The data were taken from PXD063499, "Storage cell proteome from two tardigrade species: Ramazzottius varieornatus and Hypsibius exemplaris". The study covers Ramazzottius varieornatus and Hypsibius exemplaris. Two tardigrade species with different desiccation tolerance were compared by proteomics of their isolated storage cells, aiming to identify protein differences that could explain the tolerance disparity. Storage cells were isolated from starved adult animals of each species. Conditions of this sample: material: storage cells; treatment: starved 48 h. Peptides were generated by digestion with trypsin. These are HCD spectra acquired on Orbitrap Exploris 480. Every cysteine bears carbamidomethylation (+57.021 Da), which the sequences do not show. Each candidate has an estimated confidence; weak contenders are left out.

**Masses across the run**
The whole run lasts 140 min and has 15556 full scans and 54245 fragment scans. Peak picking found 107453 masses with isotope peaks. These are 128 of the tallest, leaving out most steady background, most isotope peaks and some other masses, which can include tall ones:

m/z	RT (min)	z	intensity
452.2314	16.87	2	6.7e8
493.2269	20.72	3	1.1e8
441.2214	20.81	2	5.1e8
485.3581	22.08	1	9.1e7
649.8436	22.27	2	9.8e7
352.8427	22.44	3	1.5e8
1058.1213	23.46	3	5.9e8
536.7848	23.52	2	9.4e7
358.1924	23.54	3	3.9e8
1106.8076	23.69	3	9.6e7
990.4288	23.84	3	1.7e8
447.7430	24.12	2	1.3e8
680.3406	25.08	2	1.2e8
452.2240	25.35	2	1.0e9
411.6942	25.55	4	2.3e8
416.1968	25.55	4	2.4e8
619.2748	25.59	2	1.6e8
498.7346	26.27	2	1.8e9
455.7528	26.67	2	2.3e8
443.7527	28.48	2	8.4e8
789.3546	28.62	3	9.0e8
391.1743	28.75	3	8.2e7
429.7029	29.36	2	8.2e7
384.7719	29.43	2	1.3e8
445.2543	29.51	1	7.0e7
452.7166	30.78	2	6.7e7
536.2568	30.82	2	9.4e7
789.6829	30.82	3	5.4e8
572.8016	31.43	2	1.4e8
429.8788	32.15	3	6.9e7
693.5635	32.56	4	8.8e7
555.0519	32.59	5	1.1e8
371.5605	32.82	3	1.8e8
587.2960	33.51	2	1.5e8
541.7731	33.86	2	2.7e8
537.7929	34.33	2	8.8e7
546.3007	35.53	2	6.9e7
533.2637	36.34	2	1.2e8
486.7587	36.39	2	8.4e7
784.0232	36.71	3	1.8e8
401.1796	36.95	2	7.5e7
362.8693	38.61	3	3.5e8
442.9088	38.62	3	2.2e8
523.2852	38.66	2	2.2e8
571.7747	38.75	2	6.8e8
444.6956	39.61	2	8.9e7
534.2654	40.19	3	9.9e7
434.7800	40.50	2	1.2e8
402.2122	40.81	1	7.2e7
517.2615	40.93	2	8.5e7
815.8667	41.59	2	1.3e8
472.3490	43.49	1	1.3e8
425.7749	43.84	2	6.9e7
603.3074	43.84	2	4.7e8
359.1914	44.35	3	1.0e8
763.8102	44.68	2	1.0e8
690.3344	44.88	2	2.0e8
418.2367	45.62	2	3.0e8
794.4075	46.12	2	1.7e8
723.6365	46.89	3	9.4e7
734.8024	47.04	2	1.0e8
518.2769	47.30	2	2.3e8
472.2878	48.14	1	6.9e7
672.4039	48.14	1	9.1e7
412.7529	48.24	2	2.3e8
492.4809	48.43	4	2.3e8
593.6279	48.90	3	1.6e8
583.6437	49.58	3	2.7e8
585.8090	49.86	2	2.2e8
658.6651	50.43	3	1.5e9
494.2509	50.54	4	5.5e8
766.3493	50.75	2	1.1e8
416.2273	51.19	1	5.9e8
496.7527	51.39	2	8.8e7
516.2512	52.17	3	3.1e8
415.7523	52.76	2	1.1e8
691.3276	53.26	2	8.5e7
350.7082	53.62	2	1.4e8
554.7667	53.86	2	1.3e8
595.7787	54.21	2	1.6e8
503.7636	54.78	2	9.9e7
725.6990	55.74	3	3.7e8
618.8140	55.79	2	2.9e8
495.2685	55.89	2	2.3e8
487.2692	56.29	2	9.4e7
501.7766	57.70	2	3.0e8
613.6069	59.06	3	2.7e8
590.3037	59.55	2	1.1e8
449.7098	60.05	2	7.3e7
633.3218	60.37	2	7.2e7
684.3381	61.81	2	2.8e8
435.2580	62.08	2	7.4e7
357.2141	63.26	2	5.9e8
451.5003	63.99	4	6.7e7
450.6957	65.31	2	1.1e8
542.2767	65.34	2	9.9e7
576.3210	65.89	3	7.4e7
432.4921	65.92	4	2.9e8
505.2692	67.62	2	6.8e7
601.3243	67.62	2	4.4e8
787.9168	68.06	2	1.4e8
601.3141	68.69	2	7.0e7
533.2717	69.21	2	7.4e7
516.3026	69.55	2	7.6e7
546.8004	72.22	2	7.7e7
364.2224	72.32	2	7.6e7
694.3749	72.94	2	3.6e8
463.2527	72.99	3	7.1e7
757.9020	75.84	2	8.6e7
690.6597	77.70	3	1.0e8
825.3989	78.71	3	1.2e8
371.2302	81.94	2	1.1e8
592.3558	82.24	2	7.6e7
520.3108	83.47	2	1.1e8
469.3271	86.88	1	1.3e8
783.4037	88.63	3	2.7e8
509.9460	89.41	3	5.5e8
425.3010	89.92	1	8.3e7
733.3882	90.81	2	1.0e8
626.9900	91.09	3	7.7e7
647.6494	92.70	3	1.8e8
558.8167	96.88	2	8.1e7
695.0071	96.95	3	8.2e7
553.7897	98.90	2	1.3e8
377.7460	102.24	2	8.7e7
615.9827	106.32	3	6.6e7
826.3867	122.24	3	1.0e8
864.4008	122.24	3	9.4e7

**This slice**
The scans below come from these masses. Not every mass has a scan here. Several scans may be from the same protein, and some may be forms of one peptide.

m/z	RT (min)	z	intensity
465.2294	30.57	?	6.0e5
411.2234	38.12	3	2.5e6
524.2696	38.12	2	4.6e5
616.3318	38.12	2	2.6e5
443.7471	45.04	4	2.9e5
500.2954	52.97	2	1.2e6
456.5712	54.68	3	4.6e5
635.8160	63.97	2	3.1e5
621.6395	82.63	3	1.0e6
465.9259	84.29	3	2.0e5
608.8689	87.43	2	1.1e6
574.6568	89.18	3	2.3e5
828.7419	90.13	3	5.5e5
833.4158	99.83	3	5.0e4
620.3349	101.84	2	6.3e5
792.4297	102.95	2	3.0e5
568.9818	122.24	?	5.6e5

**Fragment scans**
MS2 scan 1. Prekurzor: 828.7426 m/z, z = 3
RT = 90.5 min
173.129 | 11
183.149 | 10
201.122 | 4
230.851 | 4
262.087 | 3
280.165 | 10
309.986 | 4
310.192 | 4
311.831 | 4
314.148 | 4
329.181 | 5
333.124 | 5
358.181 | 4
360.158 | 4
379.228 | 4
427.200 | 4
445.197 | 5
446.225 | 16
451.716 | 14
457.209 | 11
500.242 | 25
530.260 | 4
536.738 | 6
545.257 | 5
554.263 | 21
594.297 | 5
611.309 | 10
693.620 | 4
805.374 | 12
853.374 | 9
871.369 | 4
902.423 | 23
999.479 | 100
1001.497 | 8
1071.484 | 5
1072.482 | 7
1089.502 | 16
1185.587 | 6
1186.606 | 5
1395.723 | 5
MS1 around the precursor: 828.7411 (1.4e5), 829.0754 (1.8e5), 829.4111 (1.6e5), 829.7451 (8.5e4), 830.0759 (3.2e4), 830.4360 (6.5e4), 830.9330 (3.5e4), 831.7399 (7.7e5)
Candidate: SIQNSVQANM(+15.99)PLSVPPPFDPSDK
How sure: fairly confident, 90%
Runners-up: none
Source protein: RNA helicase (RvY_00717-1, A0A1D1UDR6)
Peak assignments: [(446.23, "y4"), (805.37, "y7"), (902.42, "y8"), (451.72, "y8 2+"), (999.48, "y9"), (500.24, "y9 2+"), (1185.59, "y11"), (1395.72, "y13"), (201.12, "b2"), (329.18, "b3"), (530.26, "b5"), (1089.50, "b10"), (611.31, "b6-H2O"), (1071.48, "b10-H2O"), (1072.48, "b10-NH3"), (173.13, "a2"), (262.09, "int NM(+15.99)"), (314.15, "int QAN"), (333.12, "int ANM(+15.99)"), (358.18, "int M(+15.99)PL"), (360.16, "int PFD"), (457.21, "int PPFD"), (554.26, "int PPPFD")]

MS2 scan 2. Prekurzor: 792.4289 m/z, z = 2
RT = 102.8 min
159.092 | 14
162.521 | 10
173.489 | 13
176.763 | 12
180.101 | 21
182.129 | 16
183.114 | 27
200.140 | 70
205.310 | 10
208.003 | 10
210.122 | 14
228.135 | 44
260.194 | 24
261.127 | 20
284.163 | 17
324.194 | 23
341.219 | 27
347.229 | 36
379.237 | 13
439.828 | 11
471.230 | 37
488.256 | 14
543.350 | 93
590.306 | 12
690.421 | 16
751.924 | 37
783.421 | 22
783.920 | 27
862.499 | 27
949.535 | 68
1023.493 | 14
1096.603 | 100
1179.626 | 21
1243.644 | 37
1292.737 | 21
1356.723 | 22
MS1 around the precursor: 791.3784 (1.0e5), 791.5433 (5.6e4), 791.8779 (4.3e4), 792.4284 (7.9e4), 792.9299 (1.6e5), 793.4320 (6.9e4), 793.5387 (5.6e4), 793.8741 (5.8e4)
Candidate: QVLM(+15.99)FSATFPVSIK
How sure: confident, 99%
Runners-up: none
Source protein: RNA helicase (RvY_00717-1, A0A1D1UDR6)
Peak assignments: [(260.19, "y2"), (347.23, "y3"), (543.35, "y5"), (690.42, "y6"), (862.50, "y8"), (949.54, "y9"), (1096.60, "y10"), (1243.64, "y11"), (1356.72, "y12"), (228.14, "b2"), (341.22, "b3"), (488.26, "b4"), (210.12, "b2-H2O"), (324.19, "b3-NH3"), (471.23, "b4-NH3"), (1023.49, "b9-H2O"), (200.14, "a2"), (783.42, "precursor-H2O 2+"), (783.92, "precursor-NH3 2+"), (261.13, "int LM(+15.99)")]

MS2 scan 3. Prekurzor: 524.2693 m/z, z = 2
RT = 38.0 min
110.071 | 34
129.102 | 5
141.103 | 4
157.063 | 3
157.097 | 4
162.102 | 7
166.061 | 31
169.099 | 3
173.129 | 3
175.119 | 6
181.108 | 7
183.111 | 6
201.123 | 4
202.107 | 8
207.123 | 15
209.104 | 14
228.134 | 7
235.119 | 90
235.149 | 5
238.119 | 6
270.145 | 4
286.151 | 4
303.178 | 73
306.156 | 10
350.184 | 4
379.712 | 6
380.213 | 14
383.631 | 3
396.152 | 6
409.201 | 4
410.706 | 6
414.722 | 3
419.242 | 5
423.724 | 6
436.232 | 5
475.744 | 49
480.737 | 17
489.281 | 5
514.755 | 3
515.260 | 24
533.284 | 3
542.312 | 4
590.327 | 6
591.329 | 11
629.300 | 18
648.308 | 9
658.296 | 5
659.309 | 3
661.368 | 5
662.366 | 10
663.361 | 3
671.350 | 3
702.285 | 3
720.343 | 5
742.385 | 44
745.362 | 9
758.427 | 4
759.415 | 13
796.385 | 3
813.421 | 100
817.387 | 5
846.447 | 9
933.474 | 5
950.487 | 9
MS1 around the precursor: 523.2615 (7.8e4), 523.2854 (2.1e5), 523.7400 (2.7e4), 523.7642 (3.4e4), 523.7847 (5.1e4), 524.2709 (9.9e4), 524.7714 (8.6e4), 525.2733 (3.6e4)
Candidate: PHALNPDQR
How sure: confident, 99%
Runners-up: none
Source protein: RNA helicase (RvY_00717-1, A0A1D1UDR6)
Peak assignments: [(175.12, "y1"), (303.18, "y2"), (515.26, "y4"), (629.30, "y5"), (742.39, "y6"), (813.42, "y7"), (950.49, "y8"), (475.74, "y8 2+"), (235.12, "b2"), (306.16, "b3"), (419.24, "b4"), (533.28, "b5"), (745.36, "b7"), (286.15, "y2-NH3"), (207.12, "a2"), (181.11, "int HA-CO"), (209.10, "int HA"), (228.13, "int LN"), (436.23, "int HALN"), (110.07, "immonium H")]

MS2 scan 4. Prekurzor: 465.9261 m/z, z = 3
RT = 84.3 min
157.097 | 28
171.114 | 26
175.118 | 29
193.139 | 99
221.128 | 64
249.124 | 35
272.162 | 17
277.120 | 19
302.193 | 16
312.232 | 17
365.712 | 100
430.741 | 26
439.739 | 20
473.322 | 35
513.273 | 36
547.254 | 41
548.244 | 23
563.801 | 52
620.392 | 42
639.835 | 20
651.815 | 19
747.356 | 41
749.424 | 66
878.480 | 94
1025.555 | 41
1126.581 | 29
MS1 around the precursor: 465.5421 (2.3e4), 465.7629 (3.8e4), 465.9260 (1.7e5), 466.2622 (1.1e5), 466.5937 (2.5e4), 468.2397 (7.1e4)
Candidate: VGLTFEEFGLKR
How sure: confident, 99%
Runners-up: none
Source protein: RNA helicase (RvY_00717-1, A0A1D1UDR6)
Peak assignments: [(175.12, "y1"), (473.32, "y4"), (620.39, "y5"), (749.42, "y6"), (878.48, "y7"), (439.74, "y7 2+"), (1025.56, "y8"), (513.27, "y8 2+"), (1126.58, "y9"), (563.80, "y9 2+"), (157.10, "b2"), (430.74, "y7-H2O 2+"), (639.84, "y11-H2O 2+"), (171.11, "int GL"), (221.13, "int TF-CO"), (249.12, "int TF"), (272.16, "int GLT"), (277.12, "int FE")]

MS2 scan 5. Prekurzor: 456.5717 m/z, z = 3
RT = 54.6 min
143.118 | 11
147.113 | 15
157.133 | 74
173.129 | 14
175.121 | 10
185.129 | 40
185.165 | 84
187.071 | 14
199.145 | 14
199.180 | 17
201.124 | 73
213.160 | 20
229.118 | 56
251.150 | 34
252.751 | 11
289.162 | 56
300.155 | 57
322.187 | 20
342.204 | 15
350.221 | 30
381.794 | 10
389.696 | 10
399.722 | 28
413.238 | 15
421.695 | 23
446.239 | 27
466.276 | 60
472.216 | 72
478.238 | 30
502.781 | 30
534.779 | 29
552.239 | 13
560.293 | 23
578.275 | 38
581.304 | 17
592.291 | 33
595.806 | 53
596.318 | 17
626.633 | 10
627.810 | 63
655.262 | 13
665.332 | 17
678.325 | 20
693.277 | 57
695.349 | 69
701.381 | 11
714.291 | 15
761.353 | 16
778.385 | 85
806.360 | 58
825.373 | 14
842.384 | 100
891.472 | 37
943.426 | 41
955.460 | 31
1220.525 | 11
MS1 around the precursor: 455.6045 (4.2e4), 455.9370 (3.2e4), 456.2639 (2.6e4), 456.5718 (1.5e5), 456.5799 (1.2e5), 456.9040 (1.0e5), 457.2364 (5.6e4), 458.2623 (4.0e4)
Candidate: IADLLM(+15.99)NDYRK
How sure: confident, 99%
Runners-up: none
Source protein: RNA helicase (RvY_00717-1, A0A1D1UDR6)
Peak assignments: [(147.11, "y1"), (466.28, "y3"), (581.30, "y4"), (695.35, "y5"), (842.38, "y6"), (421.70, "y6 2+"), (955.46, "y7"), (478.24, "y7 2+"), (534.78, "y8 2+"), (592.29, "y9 2+"), (627.81, "y10 2+"), (185.13, "b2"), (300.16, "b3"), (413.24, "b4"), (678.33, "y5-NH3"), (778.39, "y6-CH4SO"), (389.70, "y6-CH4SO 2+"), (891.47, "y7-CH4SO"), (446.24, "y7-CH4SO 2+"), (502.78, "y8-CH4SO 2+"), (560.29, "y9-CH4SO 2+"), (157.13, "a2"), (342.20, "int DLL")]

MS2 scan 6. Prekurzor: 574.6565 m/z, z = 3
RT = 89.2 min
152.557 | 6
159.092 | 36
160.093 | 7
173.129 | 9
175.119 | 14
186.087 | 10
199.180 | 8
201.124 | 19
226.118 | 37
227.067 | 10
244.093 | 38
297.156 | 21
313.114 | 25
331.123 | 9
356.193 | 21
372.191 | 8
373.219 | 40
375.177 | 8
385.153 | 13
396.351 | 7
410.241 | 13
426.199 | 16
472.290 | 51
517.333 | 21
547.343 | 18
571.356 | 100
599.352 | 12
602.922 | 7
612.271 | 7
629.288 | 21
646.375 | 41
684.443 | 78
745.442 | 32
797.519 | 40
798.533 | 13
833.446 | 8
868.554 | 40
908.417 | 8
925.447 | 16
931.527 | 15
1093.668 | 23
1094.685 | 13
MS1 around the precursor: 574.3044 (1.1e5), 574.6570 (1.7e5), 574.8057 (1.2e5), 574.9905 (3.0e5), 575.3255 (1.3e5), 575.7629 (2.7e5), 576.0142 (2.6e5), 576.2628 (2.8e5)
Candidate: DQSIGQPQALIVVPTR
How sure: confident, 99%
Runners-up: none
Source protein: RNA helicase (RvY_00717-1, A0A1D1UDR6)
Peak assignments: [(175.12, "y1"), (373.22, "y3"), (472.29, "y4"), (571.36, "y5"), (684.44, "y6"), (797.52, "y7"), (868.55, "y8"), (1093.67, "y10"), (547.34, "y10 2+"), (244.09, "b2"), (331.12, "b3"), (629.29, "b6"), (925.45, "b9"), (356.19, "y3-NH3"), (227.07, "b2-NH3"), (313.11, "b3-H2O"), (426.20, "b4-H2O"), (612.27, "b6-NH3"), (908.42, "b9-NH3"), (173.13, "int SI-CO"), (186.09, "int GQ"), (201.12, "int SI"), (226.12, "int QP"), (297.16, "int PQA"), (410.24, "int PQAL")]

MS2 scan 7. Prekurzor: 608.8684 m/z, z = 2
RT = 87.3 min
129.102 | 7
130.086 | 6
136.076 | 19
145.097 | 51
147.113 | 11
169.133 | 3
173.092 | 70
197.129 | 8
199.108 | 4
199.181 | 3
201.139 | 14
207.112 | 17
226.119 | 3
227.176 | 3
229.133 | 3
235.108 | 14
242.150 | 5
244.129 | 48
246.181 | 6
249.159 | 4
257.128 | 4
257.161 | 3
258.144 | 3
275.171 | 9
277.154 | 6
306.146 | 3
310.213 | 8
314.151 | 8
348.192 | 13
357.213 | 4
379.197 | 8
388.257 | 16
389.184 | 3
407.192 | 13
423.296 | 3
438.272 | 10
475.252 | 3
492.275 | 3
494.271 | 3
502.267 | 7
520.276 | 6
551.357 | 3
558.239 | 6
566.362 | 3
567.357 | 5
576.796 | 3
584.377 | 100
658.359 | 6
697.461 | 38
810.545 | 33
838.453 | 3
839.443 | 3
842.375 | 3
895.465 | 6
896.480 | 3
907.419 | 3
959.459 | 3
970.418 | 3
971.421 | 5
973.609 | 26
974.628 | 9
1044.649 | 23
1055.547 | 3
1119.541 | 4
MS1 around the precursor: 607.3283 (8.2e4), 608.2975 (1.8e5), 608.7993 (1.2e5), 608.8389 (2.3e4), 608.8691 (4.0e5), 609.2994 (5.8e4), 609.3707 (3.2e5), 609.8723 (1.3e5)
Candidate: TAAYLIPVLQK
How sure: confident, 99%
Runners-up: none
Source protein: RNA helicase (RvY_00717-1, A0A1D1UDR6)
Peak assignments: [(147.11, "y1"), (275.17, "y2"), (388.26, "y3"), (584.38, "y5"), (697.46, "y6"), (810.55, "y7"), (973.61, "y8"), (1044.65, "y9"), (173.09, "b2"), (244.13, "b3"), (407.19, "b4"), (520.28, "b5"), (129.10, "y1-H2O"), (130.09, "y1-NH3"), (257.16, "y2-H2O"), (258.14, "y2-NH3"), (226.12, "b3-H2O"), (389.18, "b4-H2O"), (502.27, "b5-H2O"), (145.10, "a2"), (379.20, "a4"), (169.13, "int PV-CO"), (197.13, "int PV"), (199.18, "int LI-CO"), (207.11, "int AY-CO"), (227.18, "int LI"), (235.11, "int AY"), (242.15, "int LQ"), (249.16, "int YL-CO"), (277.15, "int YL"), (306.15, "int AAY"), (310.21, "int IPV"), (348.19, "int AYL"), (423.30, "int LIPV"), (438.27, "int PVLQ"), (136.08, "immonium Y")]

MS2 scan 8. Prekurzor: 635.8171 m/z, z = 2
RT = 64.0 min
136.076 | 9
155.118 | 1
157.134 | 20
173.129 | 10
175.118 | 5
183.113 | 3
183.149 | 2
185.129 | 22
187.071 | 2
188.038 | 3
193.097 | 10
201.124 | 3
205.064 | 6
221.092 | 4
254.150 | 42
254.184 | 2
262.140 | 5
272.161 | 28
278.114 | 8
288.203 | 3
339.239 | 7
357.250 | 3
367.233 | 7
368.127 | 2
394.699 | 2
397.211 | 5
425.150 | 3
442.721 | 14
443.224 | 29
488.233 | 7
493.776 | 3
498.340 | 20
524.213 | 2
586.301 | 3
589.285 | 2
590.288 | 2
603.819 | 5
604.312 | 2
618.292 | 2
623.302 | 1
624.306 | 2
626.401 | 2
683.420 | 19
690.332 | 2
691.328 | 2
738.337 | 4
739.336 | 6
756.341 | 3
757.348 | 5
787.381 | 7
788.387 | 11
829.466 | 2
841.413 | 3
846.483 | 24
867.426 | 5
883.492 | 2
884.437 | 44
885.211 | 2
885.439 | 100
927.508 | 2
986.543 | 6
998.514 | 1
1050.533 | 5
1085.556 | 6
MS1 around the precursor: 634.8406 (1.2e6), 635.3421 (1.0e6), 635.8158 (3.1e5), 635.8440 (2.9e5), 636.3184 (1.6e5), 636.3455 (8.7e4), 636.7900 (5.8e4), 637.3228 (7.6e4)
Candidate: GYGM(+15.99)YGQPILR
How sure: confident, 98%
Runners-up: none
Source protein: RNA helicase (RvY_00717-1, A0A1D1UDR6)
Peak assignments: [(175.12, "y1"), (288.20, "y2"), (498.34, "y4"), (626.40, "y5"), (683.42, "y6"), (846.48, "y7"), (1050.53, "y9"), (221.09, "b2"), (278.11, "b3"), (425.15, "b4"), (986.54, "y9-CH4SO"), (524.21, "b5-CH4SO"), (193.10, "a2"), (603.82, "precursor-CH4SO 2+"), (368.13, "int YGM(+15.99)"), (136.08, "immonium Y")]
Probably mixed in: ALSIPPTTPEDK [z=2] - b2 185.13, y2 262.14, b3 272.16, y4 488.23, y5 589.29, y6 690.33, y7 787.38, y8 884.44

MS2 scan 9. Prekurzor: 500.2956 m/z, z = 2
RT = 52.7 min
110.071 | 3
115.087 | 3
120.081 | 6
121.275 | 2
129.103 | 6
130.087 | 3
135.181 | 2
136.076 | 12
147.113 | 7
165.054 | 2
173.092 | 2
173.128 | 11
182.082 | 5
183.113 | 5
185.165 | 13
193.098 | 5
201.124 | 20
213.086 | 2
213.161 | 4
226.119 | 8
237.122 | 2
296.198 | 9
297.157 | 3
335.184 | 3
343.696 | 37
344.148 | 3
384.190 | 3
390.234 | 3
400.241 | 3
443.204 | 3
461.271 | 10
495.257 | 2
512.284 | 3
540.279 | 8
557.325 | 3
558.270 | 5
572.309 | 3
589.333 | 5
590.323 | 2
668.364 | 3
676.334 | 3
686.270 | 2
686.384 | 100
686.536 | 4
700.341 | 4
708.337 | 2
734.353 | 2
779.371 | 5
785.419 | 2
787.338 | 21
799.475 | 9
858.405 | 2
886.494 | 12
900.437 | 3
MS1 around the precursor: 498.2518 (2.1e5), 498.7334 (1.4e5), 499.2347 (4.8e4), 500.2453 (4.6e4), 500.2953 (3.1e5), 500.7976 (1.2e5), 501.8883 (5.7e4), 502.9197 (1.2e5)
Candidate: LSIPQASGVK
How sure: confident, 99%
Runners-up: none
Source protein: RNA helicase (RvY_00717-1, A0A1D1UDR6)
Peak assignments: [(147.11, "y1"), (390.23, "y4"), (461.27, "y5"), (589.33, "y6"), (686.38, "y7"), (343.70, "y7 2+"), (799.48, "y8"), (400.24, "y8 2+"), (886.49, "y9"), (201.12, "b2"), (129.10, "y1-H2O"), (130.09, "y1-NH3"), (572.31, "y6-NH3"), (668.36, "y7-H2O"), (335.18, "y7-NH3 2+"), (183.11, "b2-H2O"), (296.20, "b3-H2O"), (173.13, "a2"), (226.12, "int PQ"), (297.16, "int PQA"), (384.19, "int PQAS"), (540.28, "int PQASGV")]

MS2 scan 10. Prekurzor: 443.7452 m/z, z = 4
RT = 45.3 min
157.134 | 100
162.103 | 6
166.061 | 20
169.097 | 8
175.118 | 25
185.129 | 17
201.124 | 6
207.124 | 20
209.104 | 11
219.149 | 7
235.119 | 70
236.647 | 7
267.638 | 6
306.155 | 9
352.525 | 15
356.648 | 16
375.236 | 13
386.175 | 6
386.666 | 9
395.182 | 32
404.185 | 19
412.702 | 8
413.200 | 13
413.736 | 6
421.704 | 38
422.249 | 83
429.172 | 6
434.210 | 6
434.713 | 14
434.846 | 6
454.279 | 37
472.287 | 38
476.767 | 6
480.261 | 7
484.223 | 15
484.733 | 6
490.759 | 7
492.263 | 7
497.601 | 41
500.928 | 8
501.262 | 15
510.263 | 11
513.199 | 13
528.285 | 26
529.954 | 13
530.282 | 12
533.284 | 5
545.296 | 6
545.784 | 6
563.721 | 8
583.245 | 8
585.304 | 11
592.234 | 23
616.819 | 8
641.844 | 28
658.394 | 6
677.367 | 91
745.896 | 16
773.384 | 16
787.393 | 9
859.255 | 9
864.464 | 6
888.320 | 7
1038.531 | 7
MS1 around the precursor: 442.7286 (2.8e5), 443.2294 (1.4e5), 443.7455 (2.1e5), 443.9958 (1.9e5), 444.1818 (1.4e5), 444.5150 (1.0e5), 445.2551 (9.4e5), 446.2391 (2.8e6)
Candidate: AIPHALNPDQRDVVAR
How sure: fairly confident, 95%
Runners-up: none
Source protein: RNA helicase (RvY_00717-1, A0A1D1UDR6)
Peak assignments: [(175.12, "y1"), (422.25, "y7 2+"), (528.29, "y9 2+"), (352.53, "y9 3+"), (585.30, "y10 2+"), (641.84, "y11 2+"), (677.37, "y12 2+"), (745.90, "y13 2+"), (497.60, "y13 3+"), (529.95, "y14 3+"), (185.13, "b2"), (533.28, "b15 3+"), (413.74, "y7-NH3 2+"), (1038.53, "y9-NH3"), (157.13, "a2"), (207.12, "int PH-CO"), (209.10, "int HA"), (235.12, "int PH"), (306.16, "int PHA")]

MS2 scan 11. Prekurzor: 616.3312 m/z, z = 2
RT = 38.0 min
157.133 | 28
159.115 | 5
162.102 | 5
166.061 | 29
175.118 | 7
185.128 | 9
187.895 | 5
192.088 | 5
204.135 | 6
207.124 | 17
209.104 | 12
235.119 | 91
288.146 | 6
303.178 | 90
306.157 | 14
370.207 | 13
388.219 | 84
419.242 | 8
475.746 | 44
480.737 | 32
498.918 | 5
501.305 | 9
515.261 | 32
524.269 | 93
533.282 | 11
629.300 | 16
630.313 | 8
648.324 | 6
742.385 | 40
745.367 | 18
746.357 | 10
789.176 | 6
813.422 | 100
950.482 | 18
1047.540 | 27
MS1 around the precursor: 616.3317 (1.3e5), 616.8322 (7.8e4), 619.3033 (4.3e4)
Against scan 3, the neutral mass is about 184.12 Da heavier. The two peak together, so the shorter may have broken off the longer in the ion source. Shared peaks include that scan's y1, y2, y4, y5, y6, y7, y8 and y8 2+. Shifted by that mass: that scan's b2 to 419.24 (b4 here).
Candidate: AIPHALNPDQR
How sure: confident, 99%
Runners-up: none
Source protein: RNA helicase (RvY_00717-1, A0A1D1UDR6)
Peak assignments: [(175.12, "y1"), (303.18, "y2"), (515.26, "y4"), (629.30, "y5"), (742.39, "y6"), (813.42, "y7"), (950.48, "y8"), (475.75, "y8 2+"), (1047.54, "y9"), (524.27, "y9 2+"), (185.13, "b2"), (419.24, "b4"), (157.13, "a2"), (207.12, "int PH-CO"), (209.10, "int HA"), (235.12, "int PH"), (306.16, "int PHA"), (533.28, "int PHALN")]

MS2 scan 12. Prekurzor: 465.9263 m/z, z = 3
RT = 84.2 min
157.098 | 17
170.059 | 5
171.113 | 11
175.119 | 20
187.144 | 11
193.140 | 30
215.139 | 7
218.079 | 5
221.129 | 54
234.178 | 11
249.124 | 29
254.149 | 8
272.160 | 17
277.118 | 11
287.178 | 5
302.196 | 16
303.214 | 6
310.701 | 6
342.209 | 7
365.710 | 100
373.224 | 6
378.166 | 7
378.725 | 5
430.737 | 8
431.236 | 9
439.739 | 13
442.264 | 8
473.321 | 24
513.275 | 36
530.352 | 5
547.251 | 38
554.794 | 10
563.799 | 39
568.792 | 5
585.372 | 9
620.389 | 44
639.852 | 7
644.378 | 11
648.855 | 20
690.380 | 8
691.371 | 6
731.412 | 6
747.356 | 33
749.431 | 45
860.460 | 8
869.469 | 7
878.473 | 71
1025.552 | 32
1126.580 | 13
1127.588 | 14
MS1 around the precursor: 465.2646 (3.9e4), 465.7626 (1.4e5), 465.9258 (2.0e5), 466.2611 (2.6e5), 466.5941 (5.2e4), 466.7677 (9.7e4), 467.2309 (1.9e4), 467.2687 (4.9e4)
The same precursor as scan 4 and at about the same time. Shared peaks include that scan's y5, y6, y7, y7 2+, y8, y8 2+, y9 and y9 2+.
Candidate: VGLTFEEFGLKR
How sure: confident, 99%
Runners-up: none
Source protein: RNA helicase (RvY_00717-1, A0A1D1UDR6)
Peak assignments: [(175.12, "y1"), (303.21, "y2"), (473.32, "y4"), (620.39, "y5"), (310.70, "y5 2+"), (749.43, "y6"), (878.47, "y7"), (439.74, "y7 2+"), (1025.55, "y8"), (513.28, "y8 2+"), (1126.58, "y9"), (563.80, "y9 2+"), (648.86, "y11 2+"), (157.10, "b2"), (860.46, "y7-H2O"), (430.74, "y7-H2O 2+"), (554.79, "y9-H2O 2+"), (639.85, "y11-H2O 2+"), (171.11, "int GL"), (187.14, "int LT-CO"), (215.14, "int LT"), (221.13, "int TF-CO"), (249.12, "int TF"), (254.15, "int GLT-H2O"), (272.16, "int GLT"), (277.12, "int FE"), (378.17, "int TFE"), (1127.59, "y9 isotope")]

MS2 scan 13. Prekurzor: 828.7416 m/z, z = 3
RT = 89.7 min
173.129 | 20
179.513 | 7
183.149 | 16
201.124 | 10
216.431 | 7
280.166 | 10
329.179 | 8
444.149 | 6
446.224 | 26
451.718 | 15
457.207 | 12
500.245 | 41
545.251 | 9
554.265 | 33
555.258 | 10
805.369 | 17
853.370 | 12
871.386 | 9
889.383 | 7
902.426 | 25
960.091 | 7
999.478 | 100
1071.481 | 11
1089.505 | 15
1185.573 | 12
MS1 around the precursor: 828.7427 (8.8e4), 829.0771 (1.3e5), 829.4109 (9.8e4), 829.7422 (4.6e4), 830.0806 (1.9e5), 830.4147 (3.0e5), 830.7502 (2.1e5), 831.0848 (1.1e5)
The same precursor as scan 1. Shared peaks include that scan's b10, y4, y7, y8, y8 2+, y9, y9 2+ and y11.
Candidate: SIQNSVQANM(+15.99)PLSVPPPFDPSDK
How sure: fairly confident, 90%
Runners-up: none
Source protein: RNA helicase (RvY_00717-1, A0A1D1UDR6)
Peak assignments: [(446.22, "y4"), (805.37, "y7"), (902.43, "y8"), (451.72, "y8 2+"), (999.48, "y9"), (500.25, "y9 2+"), (1185.57, "y11"), (201.12, "b2"), (329.18, "b3"), (1089.51, "b10"), (1071.48, "b10-H2O"), (173.13, "a2"), (457.21, "int PPFD"), (554.27, "int PPPFD")]

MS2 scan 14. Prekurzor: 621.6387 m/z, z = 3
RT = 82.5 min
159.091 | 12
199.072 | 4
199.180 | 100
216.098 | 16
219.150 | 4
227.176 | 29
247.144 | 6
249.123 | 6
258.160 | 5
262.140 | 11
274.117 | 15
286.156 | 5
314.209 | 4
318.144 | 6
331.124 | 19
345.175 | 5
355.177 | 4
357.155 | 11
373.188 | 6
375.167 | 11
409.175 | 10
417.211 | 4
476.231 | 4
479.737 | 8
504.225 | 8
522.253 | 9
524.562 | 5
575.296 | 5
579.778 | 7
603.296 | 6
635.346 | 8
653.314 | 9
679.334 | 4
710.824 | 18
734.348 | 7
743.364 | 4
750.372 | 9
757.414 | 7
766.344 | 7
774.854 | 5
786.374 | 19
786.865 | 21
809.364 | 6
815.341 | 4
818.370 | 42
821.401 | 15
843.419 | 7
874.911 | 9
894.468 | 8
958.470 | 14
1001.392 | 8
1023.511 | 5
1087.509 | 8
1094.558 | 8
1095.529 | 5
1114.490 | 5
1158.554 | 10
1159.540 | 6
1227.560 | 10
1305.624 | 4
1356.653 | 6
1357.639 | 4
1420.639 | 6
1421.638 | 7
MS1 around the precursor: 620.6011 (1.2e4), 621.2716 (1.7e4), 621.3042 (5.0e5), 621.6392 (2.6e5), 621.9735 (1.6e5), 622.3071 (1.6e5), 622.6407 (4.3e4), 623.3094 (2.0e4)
Candidate: LLSQDFAEHADLLM(+15.99)DK as its M+1 isotope
How sure: confident, 99%
Runners-up: none
Source protein: RNA helicase (RvY_00717-1, A0A1D1UDR6)
Peak assignments: [(262.14, "y2"), (409.18, "y3"), (522.25, "y4"), (635.35, "y5"), (750.37, "y6"), (821.40, "y7"), (958.47, "y8"), (479.74, "y8 2+"), (1087.51, "y9"), (1158.55, "y10"), (579.78, "y10 2+"), (1305.62, "y11"), (653.31, "y11 2+"), (1420.64, "y12"), (710.82, "y12 2+"), (774.85, "y13 2+"), (818.37, "y14 2+"), (874.91, "y15 2+"), (227.18, "b2"), (314.21, "b3"), (1227.56, "b11"), (345.18, "y3-CH4SO"), (757.41, "y7-CH4SO"), (894.47, "y8-CH4SO"), (1023.51, "y9-CH4SO"), (766.34, "y13-NH3 2+"), (786.37, "y14-CH4SO 2+"), (809.36, "y14-H2O 2+"), (199.18, "a2"), (216.10, "int SQ"), (331.12, "int SQD"), (1421.64, "y12 isotope")]

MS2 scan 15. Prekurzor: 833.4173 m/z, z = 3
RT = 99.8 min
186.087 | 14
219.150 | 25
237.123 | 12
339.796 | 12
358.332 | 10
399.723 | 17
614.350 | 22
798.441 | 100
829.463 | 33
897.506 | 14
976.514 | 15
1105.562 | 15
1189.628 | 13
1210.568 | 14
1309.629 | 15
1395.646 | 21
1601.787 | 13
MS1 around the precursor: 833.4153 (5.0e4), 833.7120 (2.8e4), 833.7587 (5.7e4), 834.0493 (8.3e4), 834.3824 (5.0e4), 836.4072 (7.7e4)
Candidate: RELLM(+15.99)GIFEM(+15.99)GYEVPSPIQEK
How sure: fairly confident, 90%
Runners-up: none
Source protein: RNA helicase (RvY_00717-1, A0A1D1UDR6)
Peak assignments: [(614.35, "y5"), (798.44, "y7"), (399.72, "y7 2+"), (897.51, "y8"), (1189.63, "y10"), (829.46, "b7"), (976.51, "b8"), (1105.56, "b9"), (1309.63, "b11")]

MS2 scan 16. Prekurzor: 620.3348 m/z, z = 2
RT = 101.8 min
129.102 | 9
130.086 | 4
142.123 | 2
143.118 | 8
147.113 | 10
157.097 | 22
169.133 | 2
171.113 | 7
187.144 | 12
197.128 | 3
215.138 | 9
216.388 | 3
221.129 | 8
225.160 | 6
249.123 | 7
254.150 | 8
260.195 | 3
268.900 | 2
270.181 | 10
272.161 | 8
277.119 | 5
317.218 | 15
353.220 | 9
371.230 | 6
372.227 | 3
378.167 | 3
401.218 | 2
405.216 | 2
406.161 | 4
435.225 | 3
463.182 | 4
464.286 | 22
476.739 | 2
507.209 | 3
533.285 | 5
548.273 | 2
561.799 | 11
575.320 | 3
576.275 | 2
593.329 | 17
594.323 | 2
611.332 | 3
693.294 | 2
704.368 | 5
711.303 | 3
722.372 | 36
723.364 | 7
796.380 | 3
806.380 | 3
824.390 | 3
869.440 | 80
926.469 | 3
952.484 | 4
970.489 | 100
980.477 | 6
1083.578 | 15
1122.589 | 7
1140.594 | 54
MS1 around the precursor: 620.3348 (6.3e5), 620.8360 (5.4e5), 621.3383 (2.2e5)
Compared with scan 4, the neutral mass is about 156.10 Da lighter. Shared peaks include scan 4's b2. Shifted by that mass: that scan's y4 to 317.22 (y3 here), y5 to 464.29 (y4 here), y6 to 593.33 (y5 here), y7 to 722.37 (y6 here), y8 to 869.44 (y7 here).
Candidate: VGLTFEEFGLK
How sure: confident, 99%
Runners-up: none
Source protein: RNA helicase (RvY_00717-1, A0A1D1UDR6)
Peak assignments: [(147.11, "y1"), (260.20, "y2"), (317.22, "y3"), (464.29, "y4"), (593.33, "y5"), (722.37, "y6"), (869.44, "y7"), (435.23, "y7 2+"), (970.49, "y8"), (1083.58, "y9"), (1140.59, "y10"), (157.10, "b2"), (270.18, "b3"), (371.23, "b4"), (980.48, "b9"), (130.09, "y1-NH3"), (575.32, "y5-H2O"), (704.37, "y6-H2O"), (952.48, "y8-H2O"), (476.74, "y8-H2O 2+"), (533.29, "y9-H2O 2+"), (1122.59, "y10-H2O"), (561.80, "y10-H2O 2+"), (353.22, "b4-H2O"), (129.10, "a2"), (611.33, "precursor-H2O 2+"), (143.12, "int GL-CO"), (171.11, "int GL"), (187.14, "int LT-CO"), (197.13, "int LT-H2O"), (215.14, "int LT"), (221.13, "int TF-CO"), (249.12, "int TF"), (254.15, "int GLT-H2O"), (272.16, "int GLT"), (277.12, "int FE"), (378.17, "int TFE"), (406.16, "int FEE"), (463.18, "int EEFG"), (507.21, "int TFEE")]

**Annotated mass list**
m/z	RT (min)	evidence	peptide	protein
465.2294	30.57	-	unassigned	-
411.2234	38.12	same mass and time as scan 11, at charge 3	AIPHALNPDQR	RNA helicase (A0A1D1UDR6)
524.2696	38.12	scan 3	PHALNPDQR	RNA helicase (A0A1D1UDR6)
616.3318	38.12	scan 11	AIPHALNPDQR	RNA helicase (A0A1D1UDR6)
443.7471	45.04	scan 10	AIPHALNPDQRDVVAR	RNA helicase (A0A1D1UDR6)
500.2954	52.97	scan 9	LSIPQASGVK	RNA helicase (A0A1D1UDR6)
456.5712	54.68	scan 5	IADLLM(+15.99)NDYRK	RNA helicase (A0A1D1UDR6)
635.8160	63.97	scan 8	GYGM(+15.99)YGQPILR	RNA helicase (A0A1D1UDR6)
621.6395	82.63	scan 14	LLSQDFAEHADLLM(+15.99)DK as its M+1 isotope	RNA helicase (A0A1D1UDR6)
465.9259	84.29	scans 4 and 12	VGLTFEEFGLKR	RNA helicase (A0A1D1UDR6)
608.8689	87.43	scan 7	TAAYLIPVLQK	RNA helicase (A0A1D1UDR6)
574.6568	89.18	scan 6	DQSIGQPQALIVVPTR	RNA helicase (A0A1D1UDR6)
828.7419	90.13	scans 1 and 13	SIQNSVQANM(+15.99)PLSVPPPFDPSDK	RNA helicase (A0A1D1UDR6)
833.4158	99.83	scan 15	RELLM(+15.99)GIFEM(+15.99)GYEVPSPIQEK	RNA helicase (A0A1D1UDR6)
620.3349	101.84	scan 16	VGLTFEEFGLK	RNA helicase (A0A1D1UDR6)
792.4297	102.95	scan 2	QVLM(+15.99)FSATFPVSIK	RNA helicase (A0A1D1UDR6)
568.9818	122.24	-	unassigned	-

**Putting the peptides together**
- Scans 1, 2, 3, 4, 5, 6, 7, 8, 9, 10, 11, 12, 13, 14, 15 and 16: 14 peptides of RNA helicase (RvY_00717-1, A0A1D1UDR6). These scans cover residues 20-52, 75-122, 130-140, 145-160, 211-232, 247-262 and 268-281 of its 530 residues.